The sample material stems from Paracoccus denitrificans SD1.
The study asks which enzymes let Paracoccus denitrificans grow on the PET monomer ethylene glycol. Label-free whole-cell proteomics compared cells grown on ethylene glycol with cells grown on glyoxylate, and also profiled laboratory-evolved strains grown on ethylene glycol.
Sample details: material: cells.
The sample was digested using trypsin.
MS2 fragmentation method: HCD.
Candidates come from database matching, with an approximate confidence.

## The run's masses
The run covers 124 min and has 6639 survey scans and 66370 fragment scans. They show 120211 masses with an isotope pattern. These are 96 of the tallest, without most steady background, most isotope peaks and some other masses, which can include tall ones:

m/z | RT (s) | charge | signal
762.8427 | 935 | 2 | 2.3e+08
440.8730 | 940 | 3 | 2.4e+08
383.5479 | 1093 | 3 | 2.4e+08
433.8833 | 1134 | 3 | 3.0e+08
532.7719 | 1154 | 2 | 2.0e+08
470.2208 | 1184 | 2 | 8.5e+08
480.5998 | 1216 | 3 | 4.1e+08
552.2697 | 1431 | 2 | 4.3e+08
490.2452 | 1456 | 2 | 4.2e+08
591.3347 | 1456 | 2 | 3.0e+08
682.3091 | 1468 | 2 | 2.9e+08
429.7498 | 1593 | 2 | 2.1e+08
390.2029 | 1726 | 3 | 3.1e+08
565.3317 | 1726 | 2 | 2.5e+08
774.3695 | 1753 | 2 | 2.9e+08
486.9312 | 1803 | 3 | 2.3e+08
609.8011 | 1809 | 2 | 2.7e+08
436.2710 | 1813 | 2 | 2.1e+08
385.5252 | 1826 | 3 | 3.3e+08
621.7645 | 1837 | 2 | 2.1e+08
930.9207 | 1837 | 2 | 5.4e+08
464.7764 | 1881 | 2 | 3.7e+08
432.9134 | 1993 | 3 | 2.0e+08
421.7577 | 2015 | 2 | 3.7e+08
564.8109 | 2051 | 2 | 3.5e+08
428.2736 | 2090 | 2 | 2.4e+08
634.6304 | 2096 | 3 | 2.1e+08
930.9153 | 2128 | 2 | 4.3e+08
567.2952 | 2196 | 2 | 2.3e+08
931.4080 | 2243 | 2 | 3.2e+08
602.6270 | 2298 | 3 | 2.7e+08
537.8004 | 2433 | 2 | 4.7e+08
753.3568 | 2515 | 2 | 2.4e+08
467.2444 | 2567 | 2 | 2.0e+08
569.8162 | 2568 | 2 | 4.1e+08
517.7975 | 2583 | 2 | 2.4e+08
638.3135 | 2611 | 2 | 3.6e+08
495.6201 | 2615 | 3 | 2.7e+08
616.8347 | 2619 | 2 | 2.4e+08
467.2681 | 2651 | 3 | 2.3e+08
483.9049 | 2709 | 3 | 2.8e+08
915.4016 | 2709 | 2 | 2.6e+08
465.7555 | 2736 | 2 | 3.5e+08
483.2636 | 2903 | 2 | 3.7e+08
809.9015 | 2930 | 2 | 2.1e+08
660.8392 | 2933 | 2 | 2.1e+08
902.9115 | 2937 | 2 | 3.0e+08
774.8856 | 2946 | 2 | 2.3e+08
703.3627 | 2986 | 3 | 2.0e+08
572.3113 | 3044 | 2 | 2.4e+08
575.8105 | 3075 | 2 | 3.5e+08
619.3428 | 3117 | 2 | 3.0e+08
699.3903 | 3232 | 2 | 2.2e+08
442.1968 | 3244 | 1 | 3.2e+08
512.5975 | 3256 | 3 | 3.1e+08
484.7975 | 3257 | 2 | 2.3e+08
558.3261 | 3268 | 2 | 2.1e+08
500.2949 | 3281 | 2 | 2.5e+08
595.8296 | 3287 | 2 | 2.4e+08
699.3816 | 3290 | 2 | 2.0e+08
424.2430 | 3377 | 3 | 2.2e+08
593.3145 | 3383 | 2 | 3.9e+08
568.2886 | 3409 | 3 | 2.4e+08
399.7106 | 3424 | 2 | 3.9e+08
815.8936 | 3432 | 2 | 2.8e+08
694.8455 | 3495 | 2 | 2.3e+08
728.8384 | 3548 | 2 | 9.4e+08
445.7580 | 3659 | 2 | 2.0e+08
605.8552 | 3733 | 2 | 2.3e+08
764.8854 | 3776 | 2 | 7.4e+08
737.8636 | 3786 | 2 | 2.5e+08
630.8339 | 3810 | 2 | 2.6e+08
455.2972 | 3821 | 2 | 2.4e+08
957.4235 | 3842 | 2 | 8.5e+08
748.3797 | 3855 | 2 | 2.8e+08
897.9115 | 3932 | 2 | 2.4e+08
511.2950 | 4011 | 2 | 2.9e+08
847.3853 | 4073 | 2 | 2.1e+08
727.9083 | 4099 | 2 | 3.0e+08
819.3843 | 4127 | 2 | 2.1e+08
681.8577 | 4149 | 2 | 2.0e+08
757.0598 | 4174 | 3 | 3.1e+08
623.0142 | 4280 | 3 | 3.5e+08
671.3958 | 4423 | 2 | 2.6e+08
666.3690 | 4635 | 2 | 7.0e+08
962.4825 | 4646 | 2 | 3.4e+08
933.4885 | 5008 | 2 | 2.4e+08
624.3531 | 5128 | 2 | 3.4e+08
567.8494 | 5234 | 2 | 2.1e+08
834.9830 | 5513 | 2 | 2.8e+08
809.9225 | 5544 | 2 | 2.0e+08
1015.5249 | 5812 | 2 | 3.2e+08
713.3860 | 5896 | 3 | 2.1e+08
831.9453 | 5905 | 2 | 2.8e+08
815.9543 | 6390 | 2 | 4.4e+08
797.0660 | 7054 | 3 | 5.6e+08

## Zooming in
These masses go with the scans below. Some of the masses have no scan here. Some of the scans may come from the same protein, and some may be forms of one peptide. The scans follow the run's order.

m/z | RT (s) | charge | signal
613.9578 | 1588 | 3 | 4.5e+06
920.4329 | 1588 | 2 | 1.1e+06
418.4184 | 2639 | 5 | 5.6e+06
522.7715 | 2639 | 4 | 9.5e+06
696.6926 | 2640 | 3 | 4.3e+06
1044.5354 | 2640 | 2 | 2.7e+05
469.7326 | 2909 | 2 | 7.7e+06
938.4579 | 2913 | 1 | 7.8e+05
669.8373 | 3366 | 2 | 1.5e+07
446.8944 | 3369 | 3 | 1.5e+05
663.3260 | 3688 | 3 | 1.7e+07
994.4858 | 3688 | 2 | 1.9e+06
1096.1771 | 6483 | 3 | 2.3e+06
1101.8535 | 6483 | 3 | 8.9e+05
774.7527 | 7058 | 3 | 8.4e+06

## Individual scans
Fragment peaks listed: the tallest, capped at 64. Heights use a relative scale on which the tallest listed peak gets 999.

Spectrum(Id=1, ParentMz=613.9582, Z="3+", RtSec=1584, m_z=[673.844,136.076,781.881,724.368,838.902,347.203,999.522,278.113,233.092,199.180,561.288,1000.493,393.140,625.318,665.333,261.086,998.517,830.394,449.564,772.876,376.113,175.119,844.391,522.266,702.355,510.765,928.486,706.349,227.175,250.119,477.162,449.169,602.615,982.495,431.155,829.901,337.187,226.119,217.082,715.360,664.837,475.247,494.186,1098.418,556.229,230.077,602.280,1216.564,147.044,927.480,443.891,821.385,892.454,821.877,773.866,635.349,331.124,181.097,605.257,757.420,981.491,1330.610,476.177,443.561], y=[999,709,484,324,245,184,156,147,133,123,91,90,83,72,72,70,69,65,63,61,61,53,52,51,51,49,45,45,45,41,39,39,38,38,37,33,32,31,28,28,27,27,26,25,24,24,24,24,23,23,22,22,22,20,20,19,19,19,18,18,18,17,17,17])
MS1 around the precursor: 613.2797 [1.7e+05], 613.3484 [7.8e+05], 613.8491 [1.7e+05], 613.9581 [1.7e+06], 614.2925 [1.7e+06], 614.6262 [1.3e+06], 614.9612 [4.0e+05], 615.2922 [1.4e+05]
Peak identities:
175.119	y1
347.203	y3
706.349	y6
475.247	y8 2+
510.765	y9 2+
561.288	y10 2+
625.318	y11 2+
673.844	y12 2+
724.368	y13 2+
781.881	y14 2+
838.902	y15 2+
278.113	b2
393.140	b3
494.186	b4
664.837	y12-H2O 2+
665.333	y12-NH3 2+
715.360	y13-H2O 2+
772.876	y14-H2O 2+
829.901	y15-H2O 2+
830.394	y15-NH3 2+
261.086	b2-NH3
376.113	b3-NH3
476.177	b4-H2O
477.162	b4-NH3
250.119	a2
217.082	int. DT
226.119	int. PQ
230.077	int. ND
331.124	int. NDT
136.076	imm. Y
Candidate sequences:
- YNDTPQTASRPFDATR [high]
Source protein: 3-oxoacyl-[acyl-carrier-protein] synthase 1 (Pden_1650, A1B2K3)

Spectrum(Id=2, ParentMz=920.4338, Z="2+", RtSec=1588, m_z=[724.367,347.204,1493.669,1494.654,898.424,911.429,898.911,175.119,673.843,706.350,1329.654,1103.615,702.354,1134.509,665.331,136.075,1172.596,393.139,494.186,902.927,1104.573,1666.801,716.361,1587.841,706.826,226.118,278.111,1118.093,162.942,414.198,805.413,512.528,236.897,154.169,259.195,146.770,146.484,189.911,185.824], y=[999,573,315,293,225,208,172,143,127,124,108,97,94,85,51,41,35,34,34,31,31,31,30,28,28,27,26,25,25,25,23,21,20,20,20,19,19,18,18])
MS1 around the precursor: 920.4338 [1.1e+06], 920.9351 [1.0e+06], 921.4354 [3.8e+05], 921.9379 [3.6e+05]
Same neutral mass as scan 1, in a different charge state and at about the same time. Recurring here: that scan's b2, b3, b4, y1, y3, y6, y12 2+ and y13 2+.
Peak identities:
175.119	y1
347.204	y3
706.350	y6
673.843	y12 2+
724.367	y13 2+
278.111	b2
393.139	b3
494.186	b4
1134.509	b10
1493.669	b13
1329.654	y12-NH3
665.331	y12-NH3 2+
911.429	parent-H2O 2+
226.118	int. PQ
136.075	imm. Y
Candidate sequences:
- YNDTPQTASRPFDATR [fairly high]
Source protein: 3-oxoacyl-[acyl-carrier-protein] synthase 1 (Pden_1650, A1B2K3)

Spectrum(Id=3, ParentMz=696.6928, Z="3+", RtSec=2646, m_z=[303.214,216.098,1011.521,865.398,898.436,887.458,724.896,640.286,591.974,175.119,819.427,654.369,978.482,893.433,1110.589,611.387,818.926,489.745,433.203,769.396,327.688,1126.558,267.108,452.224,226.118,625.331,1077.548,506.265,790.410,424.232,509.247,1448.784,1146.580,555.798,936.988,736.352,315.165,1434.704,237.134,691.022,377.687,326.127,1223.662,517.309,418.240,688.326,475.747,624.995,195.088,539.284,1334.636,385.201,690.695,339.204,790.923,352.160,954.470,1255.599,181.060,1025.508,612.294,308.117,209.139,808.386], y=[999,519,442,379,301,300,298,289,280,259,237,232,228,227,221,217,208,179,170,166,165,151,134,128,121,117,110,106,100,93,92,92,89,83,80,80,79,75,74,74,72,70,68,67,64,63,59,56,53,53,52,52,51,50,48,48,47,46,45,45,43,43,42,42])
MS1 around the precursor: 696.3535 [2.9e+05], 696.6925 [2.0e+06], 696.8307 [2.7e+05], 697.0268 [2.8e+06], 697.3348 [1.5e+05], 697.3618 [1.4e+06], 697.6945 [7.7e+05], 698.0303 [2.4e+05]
Peak identities:
175.119	y1
303.214	y2
418.240	y3
517.309	y4
654.369	y5
327.688	y5 2+
769.396	y6
385.201	y6 2+
898.436	y7
1011.521	y8
506.265	y8 2+
1110.589	y9
555.798	y9 2+
1223.662	y10
1448.784	y12
724.896	y12 2+
790.410	y13 2+
818.926	y14 2+
887.458	y15 2+
591.974	y15 3+
936.988	y16 2+
624.995	y16 3+
216.098	b2
315.165	b3
452.224	b4
509.247	b5
640.286	b6
865.398	b8
433.203	b8 2+
978.482	b9
489.745	b9 2+
1077.548	b10
539.284	b10 2+
1434.704	b13
893.433	b16 2+
424.232	a4
612.294	a6
690.695	parent-H2O 3+
691.022	parent-NH3 3+
195.088	int. HG
209.139	int. VH-CO
226.118	int. PQ
237.134	int. VH
326.127	int. HGM
339.204	int. PQI
352.160	int. DHV
625.331	y16 3+ M+1
819.427	y14 2+ M+1
Candidate sequences:
- SQVHGMPQIVLEDHVDKR [high]
Source protein: 3-oxoacyl-[acyl-carrier-protein] synthase 1 (Pden_1650, A1B2K3)

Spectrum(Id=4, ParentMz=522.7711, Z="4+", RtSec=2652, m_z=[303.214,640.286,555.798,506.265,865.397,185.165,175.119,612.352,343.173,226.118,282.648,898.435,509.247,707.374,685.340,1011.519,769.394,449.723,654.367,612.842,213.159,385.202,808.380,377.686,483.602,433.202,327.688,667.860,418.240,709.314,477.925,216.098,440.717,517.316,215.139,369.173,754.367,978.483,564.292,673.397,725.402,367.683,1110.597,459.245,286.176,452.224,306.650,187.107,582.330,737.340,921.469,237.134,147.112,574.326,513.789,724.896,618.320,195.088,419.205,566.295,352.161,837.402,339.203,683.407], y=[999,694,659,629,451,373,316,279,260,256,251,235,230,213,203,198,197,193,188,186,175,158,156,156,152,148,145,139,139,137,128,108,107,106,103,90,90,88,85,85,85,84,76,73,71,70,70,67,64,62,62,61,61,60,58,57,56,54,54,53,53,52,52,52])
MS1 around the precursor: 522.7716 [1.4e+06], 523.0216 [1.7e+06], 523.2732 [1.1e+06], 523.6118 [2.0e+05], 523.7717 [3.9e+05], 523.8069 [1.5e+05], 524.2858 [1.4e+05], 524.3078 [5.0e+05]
Same neutral mass as scan 3, in a different charge state and at about the same time. Shared peaks include scan 3's y6, y6 2+, y7, y8, y8 2+, y9, y9 2+ and y12 2+.
Peak identities:
175.119	y1
303.214	y2
418.240	y3
654.367	y5
327.688	y5 2+
769.394	y6
385.202	y6 2+
898.435	y7
449.723	y7 2+
1011.519	y8
506.265	y8 2+
1110.597	y9
555.798	y9 2+
724.896	y12 2+
483.602	y12 3+
216.098	b2
452.224	b4
509.247	b5
640.286	b6
737.340	b7
369.173	b7 2+
865.397	b8
433.202	b8 2+
978.483	b9
440.717	y7-H2O 2+
667.860	y11-NH3 2+
837.402	a8
185.165	int. IV-CO
195.088	int. HG
213.159	int. IV
226.118	int. PQ
237.134	int. VH
339.203	int. PQI
352.161	int. DHV
725.402	y12 2+ M+1
Candidate sequences:
- SQVHGMPQIVLEDHVDKR [high]
Source protein: 3-oxoacyl-[acyl-carrier-protein] synthase 1 (Pden_1650, A1B2K3)

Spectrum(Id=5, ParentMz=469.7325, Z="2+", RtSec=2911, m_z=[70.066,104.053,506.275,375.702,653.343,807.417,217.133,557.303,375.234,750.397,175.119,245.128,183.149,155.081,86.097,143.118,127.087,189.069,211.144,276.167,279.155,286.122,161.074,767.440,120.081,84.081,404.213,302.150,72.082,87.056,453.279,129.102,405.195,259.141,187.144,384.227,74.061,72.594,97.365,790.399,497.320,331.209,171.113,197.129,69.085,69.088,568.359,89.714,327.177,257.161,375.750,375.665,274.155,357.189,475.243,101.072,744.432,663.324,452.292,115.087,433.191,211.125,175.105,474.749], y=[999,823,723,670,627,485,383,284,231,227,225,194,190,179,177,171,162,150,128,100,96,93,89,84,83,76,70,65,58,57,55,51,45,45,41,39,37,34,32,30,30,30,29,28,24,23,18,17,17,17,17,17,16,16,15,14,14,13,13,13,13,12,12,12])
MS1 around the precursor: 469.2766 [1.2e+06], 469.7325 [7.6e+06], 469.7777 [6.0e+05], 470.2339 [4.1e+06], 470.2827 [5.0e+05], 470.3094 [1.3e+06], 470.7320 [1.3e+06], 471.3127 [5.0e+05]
Peak identities:
175.119	y1
276.167	y2
375.234	y3
506.275	y4
653.343	y5
327.177	y5 2+
750.397	y6
375.702	y6 2+
807.417	y7
404.213	y7 2+
189.069	b2
286.122	b3
433.191	b4
259.141	y2-NH3
245.128	y4-NH3 2+
161.074	a2
405.195	a4
127.087	int. GP-CO
155.081	int. GP
302.150	int. GPF
70.066	imm. P
72.082	imm. V
74.061	imm. T
104.053	imm. M
120.081	imm. F
Candidate sequences:
- MGPFMVTR [high]
Source protein: 3-oxoacyl-[acyl-carrier-protein] synthase 1 (Pden_1650, A1B2K3)

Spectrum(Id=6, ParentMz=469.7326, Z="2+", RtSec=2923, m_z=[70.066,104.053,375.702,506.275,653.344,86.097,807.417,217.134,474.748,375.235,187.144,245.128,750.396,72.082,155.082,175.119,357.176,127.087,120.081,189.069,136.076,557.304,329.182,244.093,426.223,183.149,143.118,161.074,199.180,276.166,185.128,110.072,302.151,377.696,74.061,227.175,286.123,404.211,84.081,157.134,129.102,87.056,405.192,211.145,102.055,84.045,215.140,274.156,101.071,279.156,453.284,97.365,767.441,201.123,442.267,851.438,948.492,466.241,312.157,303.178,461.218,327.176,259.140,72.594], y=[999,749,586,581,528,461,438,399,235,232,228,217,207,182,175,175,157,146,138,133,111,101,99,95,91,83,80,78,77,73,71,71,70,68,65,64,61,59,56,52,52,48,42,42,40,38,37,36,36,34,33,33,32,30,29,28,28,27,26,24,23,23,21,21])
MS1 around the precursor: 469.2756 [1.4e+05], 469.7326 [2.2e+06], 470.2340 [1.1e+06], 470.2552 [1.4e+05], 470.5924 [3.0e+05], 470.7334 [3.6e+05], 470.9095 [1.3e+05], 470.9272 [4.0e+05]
Same precursor as scan 5 and at about the same time. Recurring here: scan 5's y3, y4, y5, y5 2+, y6, y6 2+, y7 and y7 2+.
Peak identities:
175.119	y1
276.166	y2
375.235	y3
506.275	y4
653.344	y5
327.176	y5 2+
750.396	y6
375.702	y6 2+
807.417	y7
404.211	y7 2+
189.069	b2
286.123	b3
259.140	y2-NH3
245.128	y4-NH3 2+
161.074	a2
461.218	parent-NH3 2+
127.087	int. GP-CO
155.082	int. GP
201.123	int. VT
302.151	int. GPF
70.066	imm. P
72.082	imm. V
74.061	imm. T
104.053	imm. M
120.081	imm. F
Candidate sequences:
- MGPFMVTR [high]
Source protein: 3-oxoacyl-[acyl-carrier-protein] synthase 1 (Pden_1650, A1B2K3)

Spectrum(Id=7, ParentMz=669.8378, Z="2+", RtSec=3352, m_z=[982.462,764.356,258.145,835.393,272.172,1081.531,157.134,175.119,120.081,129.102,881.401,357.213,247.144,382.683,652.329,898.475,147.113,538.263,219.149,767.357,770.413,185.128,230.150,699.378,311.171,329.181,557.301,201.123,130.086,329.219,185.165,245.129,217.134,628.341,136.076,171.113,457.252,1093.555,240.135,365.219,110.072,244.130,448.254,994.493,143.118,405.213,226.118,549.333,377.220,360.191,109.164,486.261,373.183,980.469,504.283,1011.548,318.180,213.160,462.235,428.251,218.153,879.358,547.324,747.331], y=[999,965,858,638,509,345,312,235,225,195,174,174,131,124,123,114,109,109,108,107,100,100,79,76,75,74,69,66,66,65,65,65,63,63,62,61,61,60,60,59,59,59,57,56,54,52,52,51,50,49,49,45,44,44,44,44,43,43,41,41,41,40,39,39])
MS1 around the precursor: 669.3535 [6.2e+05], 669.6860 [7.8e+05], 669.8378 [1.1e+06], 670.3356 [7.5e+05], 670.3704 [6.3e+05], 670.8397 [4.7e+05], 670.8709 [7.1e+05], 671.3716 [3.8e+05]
Peak identities:
175.119	y1
538.263	y4
764.356	y6
382.683	y6 2+
835.393	y7
982.462	y8
1081.531	y9
258.145	b3
357.213	b4
504.283	b5
747.331	y6-NH3
240.135	b3-H2O
230.150	a3
329.219	a4
185.165	int. IV-CO
213.160	int. IV
219.149	int. VF-CO
247.144	int. VF
318.180	int. VFA
120.081	imm. F
136.076	imm. Y
Candidate sequences:
- SGIVFAPEYAER [high]
Source protein: 3-oxoacyl-[acyl-carrier-protein] synthase 1 (Pden_1650, A1B2K3)
Probable co-eluting peptide: GLSALQAAGIADPR (2+), giving b2 171.113, y2 272.172, b4 329.181, y6 628.341, y7 699.378, y8 770.413, y9 898.475

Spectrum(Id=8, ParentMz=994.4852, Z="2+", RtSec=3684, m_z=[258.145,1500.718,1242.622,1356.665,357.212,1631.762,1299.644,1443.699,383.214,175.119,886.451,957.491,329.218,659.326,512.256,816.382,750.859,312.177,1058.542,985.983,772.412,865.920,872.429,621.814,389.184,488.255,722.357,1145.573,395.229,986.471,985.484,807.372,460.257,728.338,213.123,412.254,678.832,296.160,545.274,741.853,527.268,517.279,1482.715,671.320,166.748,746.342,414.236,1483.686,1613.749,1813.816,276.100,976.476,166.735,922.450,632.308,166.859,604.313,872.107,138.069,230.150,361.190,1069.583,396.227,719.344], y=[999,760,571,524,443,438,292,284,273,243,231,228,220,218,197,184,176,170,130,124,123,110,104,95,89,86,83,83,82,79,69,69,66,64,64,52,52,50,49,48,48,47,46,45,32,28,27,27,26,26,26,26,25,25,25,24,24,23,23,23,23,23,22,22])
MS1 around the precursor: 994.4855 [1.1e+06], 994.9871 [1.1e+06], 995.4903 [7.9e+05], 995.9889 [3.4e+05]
Peak identities:
175.119	y1
312.177	y2
383.214	y3
512.256	y4
659.326	y5
772.412	y6
886.451	y7
957.491	y8
1058.542	y9
1145.573	y10
1242.622	y11
621.814	y11 2+
1299.644	y12
1356.665	y13
678.832	y13 2+
1443.699	y14
722.357	y14 2+
1500.718	y15
750.859	y15 2+
1631.762	y16
816.382	y16 2+
865.920	y17 2+
922.450	y18 2+
258.145	b3
357.212	b4
488.255	b5
545.274	b6
632.308	b7
746.342	b9
1482.715	y15-H2O
1483.686	y15-NH3
741.853	y15-H2O 2+
1613.749	y16-H2O
807.372	y16-H2O 2+
527.268	b6-H2O
671.320	b8-H2O
728.338	b9-H2O
230.150	a3
329.218	a4
460.257	a5
517.279	a6
604.313	a7
985.484	parent-H2O 2+
985.983	parent-NH3 2+
276.100	int. MGS
Candidate sequences:
- SGLVMGSGGPSTANLFEAHR [high]
Source protein: 3-oxoacyl-[acyl-carrier-protein] synthase 1 (Pden_1650, A1B2K3)

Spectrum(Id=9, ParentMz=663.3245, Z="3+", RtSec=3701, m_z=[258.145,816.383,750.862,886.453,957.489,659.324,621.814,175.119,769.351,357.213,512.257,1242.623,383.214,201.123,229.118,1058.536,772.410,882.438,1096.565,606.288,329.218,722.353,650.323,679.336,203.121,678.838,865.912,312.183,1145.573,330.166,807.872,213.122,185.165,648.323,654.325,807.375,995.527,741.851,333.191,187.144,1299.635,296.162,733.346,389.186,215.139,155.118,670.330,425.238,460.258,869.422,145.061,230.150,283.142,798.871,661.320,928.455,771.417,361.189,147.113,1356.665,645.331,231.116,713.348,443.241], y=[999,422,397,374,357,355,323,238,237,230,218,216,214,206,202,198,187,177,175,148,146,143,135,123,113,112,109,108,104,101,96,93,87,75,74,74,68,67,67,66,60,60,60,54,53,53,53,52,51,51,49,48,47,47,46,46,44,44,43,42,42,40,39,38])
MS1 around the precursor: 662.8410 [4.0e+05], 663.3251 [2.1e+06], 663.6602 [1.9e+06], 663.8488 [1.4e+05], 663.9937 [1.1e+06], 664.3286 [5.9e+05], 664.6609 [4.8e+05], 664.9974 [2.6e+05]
The same neutral mass as scan 8, at another charge and at about the same time. Shared peaks include scan 8's y11 2+, y12, y13, y13 2+, y14 2+, y15 2+, y16 2+ and y17 2+.
Peak identities:
175.119	y1
383.214	y3
512.257	y4
659.324	y5
330.166	y5 2+
772.410	y6
886.453	y7
957.489	y8
1058.536	y9
1145.573	y10
1242.623	y11
621.814	y11 2+
1299.635	y12
650.323	y12 2+
1356.665	y13
678.838	y13 2+
722.353	y14 2+
750.862	y15 2+
816.383	y16 2+
865.912	y17 2+
145.061	b2
258.145	b3
357.213	b4
869.422	y7-NH3
713.348	y14-H2O 2+
741.851	y15-H2O 2+
807.375	y16-H2O 2+
807.872	y16-NH3 2+
230.150	a3
329.218	a4
203.121	int. VM-CO
231.116	int. VM
679.336	y13 2+ M+1
Candidate sequences:
- SGLVMGSGGPSTANLFEAHR [high]
Source protein: 3-oxoacyl-[acyl-carrier-protein] synthase 1 (Pden_1650, A1B2K3)

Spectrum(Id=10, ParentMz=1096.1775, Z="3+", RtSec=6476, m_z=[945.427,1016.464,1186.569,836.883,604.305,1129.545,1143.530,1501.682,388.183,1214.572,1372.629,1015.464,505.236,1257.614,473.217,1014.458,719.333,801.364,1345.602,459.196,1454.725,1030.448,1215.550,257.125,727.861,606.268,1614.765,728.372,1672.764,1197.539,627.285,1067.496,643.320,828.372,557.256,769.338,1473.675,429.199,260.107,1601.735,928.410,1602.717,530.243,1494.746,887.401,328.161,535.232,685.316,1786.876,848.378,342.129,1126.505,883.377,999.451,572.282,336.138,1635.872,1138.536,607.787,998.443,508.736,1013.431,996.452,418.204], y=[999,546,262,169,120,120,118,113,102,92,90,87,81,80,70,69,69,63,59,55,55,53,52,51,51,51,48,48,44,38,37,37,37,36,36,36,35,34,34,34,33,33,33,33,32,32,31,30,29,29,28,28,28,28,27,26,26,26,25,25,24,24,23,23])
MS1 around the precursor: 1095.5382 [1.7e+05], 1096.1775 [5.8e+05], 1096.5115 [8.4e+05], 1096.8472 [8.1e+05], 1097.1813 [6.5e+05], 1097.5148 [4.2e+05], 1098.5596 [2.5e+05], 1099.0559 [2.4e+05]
Peak identities:
418.204	y3
505.236	y4
604.305	y5
719.333	y6
848.378	y7
945.427	y8
473.217	y8 2+
1016.464	y9
508.736	y9 2+
1129.545	y10
1186.569	y11
1257.614	y12
1372.629	y13
1501.682	y14
1614.765	y15
336.138	b3
535.232	b6
606.268	b7
769.338	b8
883.377	b9
1030.448	b10
1143.530	b11
1214.572	b12
1345.602	b13
1473.675	b14
1601.735	b15
1672.764	b16
928.410	y8-NH3
998.443	y9-H2O
999.451	y9-NH3
1013.431	b10-NH3
1126.505	b11-NH3
1197.539	b12-NH3
257.125	int. QQ
260.107	int. MQ
328.161	int. QQA
342.129	int. PED
429.199	int. AIED
Candidate sequences:
- FMGAGAAYNFIAMQQAIEDAGLAPEDVSNER [high]
Source protein: 3-oxoacyl-[acyl-carrier-protein] synthase 1 (Pden_1650, A1B2K3)

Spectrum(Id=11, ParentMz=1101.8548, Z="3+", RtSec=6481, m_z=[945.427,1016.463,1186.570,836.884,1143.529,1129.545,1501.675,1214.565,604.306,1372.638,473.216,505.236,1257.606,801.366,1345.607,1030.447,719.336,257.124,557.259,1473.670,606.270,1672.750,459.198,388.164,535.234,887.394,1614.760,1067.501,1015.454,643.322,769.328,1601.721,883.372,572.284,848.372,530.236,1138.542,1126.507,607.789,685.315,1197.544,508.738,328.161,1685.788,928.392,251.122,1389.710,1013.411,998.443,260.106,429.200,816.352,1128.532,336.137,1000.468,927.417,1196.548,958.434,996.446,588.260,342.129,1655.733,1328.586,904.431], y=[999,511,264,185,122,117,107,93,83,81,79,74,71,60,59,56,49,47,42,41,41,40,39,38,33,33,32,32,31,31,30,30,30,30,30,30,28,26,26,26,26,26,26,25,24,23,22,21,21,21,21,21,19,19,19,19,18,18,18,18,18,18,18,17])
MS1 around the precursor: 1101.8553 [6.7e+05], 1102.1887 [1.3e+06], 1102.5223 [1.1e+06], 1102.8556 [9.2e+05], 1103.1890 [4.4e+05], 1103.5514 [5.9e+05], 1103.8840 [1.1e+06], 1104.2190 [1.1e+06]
Peak identities:
505.236	y4
604.306	y5
719.336	y6
848.372	y7
945.427	y8
473.216	y8 2+
1016.463	y9
508.738	y9 2+
1129.545	y10
1186.570	y11
1257.606	y12
1372.638	y13
1501.675	y14
1614.760	y15
1685.788	y16
336.137	b3
535.234	b6
606.270	b7
769.328	b8
883.372	b9
1030.447	b10
1143.529	b11
1214.565	b12
927.417	y8-H2O
928.392	y8-NH3
1128.532	y21-NH3 2+
588.260	b7-H2O
1013.411	b10-NH3
1126.507	b11-NH3
1196.548	b12-H2O
1197.544	b12-NH3
251.122	a2
257.124	int. QQ
260.106	int. MGA
328.161	int. QQA
342.129	int. PED
429.200	int. AIED
Candidate sequences:
- FMGAGAAYNFIAM(ox)QQAIEDAGLAPEDVSNER selected as M+1 [fairly high]
Source protein: 3-oxoacyl-[acyl-carrier-protein] synthase 1 (Pden_1650, A1B2K3)

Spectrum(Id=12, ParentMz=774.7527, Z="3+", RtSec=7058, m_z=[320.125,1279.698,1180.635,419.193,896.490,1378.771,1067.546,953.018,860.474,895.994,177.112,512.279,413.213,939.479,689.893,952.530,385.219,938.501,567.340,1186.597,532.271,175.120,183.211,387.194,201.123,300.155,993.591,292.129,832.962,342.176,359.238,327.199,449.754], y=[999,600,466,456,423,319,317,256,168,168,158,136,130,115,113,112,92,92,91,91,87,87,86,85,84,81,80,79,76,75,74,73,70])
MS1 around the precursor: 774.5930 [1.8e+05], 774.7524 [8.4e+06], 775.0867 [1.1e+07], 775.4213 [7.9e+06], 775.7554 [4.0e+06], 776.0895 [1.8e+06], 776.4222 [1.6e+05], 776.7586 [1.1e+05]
Peak identities:
175.120	y1
359.238	y3
567.340	y5
938.501	y8
1067.546	y9
1180.635	y10
1279.698	y11
1378.771	y12
689.893	y12 2+
860.474	y17 2+
895.994	y18 2+
952.530	y19 2+
320.125	b3
419.193	b4
532.271	b5
292.129	a3
Candidate sequences:
- DGFVIAGGAGVVVLEELEHALAR [high]
Source protein: 3-oxoacyl-[acyl-carrier-protein] synthase 1 (Pden_1650, A1B2K3)

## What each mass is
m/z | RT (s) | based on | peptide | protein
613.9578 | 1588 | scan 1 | YNDTPQTASRPFDATR | 3-oxoacyl-[acyl-carrier-protein] synthase 1 (A1B2K3)
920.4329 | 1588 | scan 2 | YNDTPQTASRPFDATR | 3-oxoacyl-[acyl-carrier-protein] synthase 1 (A1B2K3)
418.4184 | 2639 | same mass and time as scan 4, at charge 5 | SQVHGMPQIVLEDHVDKR | 3-oxoacyl-[acyl-carrier-protein] synthase 1 (A1B2K3)
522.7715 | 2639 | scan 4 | SQVHGMPQIVLEDHVDKR | 3-oxoacyl-[acyl-carrier-protein] synthase 1 (A1B2K3)
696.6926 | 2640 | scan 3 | SQVHGMPQIVLEDHVDKR | 3-oxoacyl-[acyl-carrier-protein] synthase 1 (A1B2K3)
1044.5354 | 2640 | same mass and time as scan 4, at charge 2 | SQVHGMPQIVLEDHVDKR | 3-oxoacyl-[acyl-carrier-protein] synthase 1 (A1B2K3)
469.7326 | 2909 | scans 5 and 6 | MGPFMVTR | 3-oxoacyl-[acyl-carrier-protein] synthase 1 (A1B2K3)
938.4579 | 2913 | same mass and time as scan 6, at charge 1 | MGPFMVTR | 3-oxoacyl-[acyl-carrier-protein] synthase 1 (A1B2K3)
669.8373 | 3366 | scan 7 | SGIVFAPEYAER | 3-oxoacyl-[acyl-carrier-protein] synthase 1 (A1B2K3)
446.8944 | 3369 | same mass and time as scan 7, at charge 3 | SGIVFAPEYAER | 3-oxoacyl-[acyl-carrier-protein] synthase 1 (A1B2K3)
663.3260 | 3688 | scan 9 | SGLVMGSGGPSTANLFEAHR | 3-oxoacyl-[acyl-carrier-protein] synthase 1 (A1B2K3)
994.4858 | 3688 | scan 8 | SGLVMGSGGPSTANLFEAHR | 3-oxoacyl-[acyl-carrier-protein] synthase 1 (A1B2K3)
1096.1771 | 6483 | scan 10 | FMGAGAAYNFIAMQQAIEDAGLAPEDVSNER | 3-oxoacyl-[acyl-carrier-protein] synthase 1 (A1B2K3)
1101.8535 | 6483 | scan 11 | FMGAGAAYNFIAM(ox)QQAIEDAGLAPEDVSNER selected as M+1 | 3-oxoacyl-[acyl-carrier-protein] synthase 1 (A1B2K3)
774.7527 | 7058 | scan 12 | DGFVIAGGAGVVVLEELEHALAR | 3-oxoacyl-[acyl-carrier-protein] synthase 1 (A1B2K3)

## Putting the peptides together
- Scans 1, 2, 3, 4, 5, 6, 7, 8, 9, 10, 11 and 12: 7 peptides of 3-oxoacyl-[acyl-carrier-protein] synthase 1 (Pden_1650, A1B2K3). These scans cover residues 31-42, 46-63, 67-117, 128-135 and 210-248 of its 409 residues.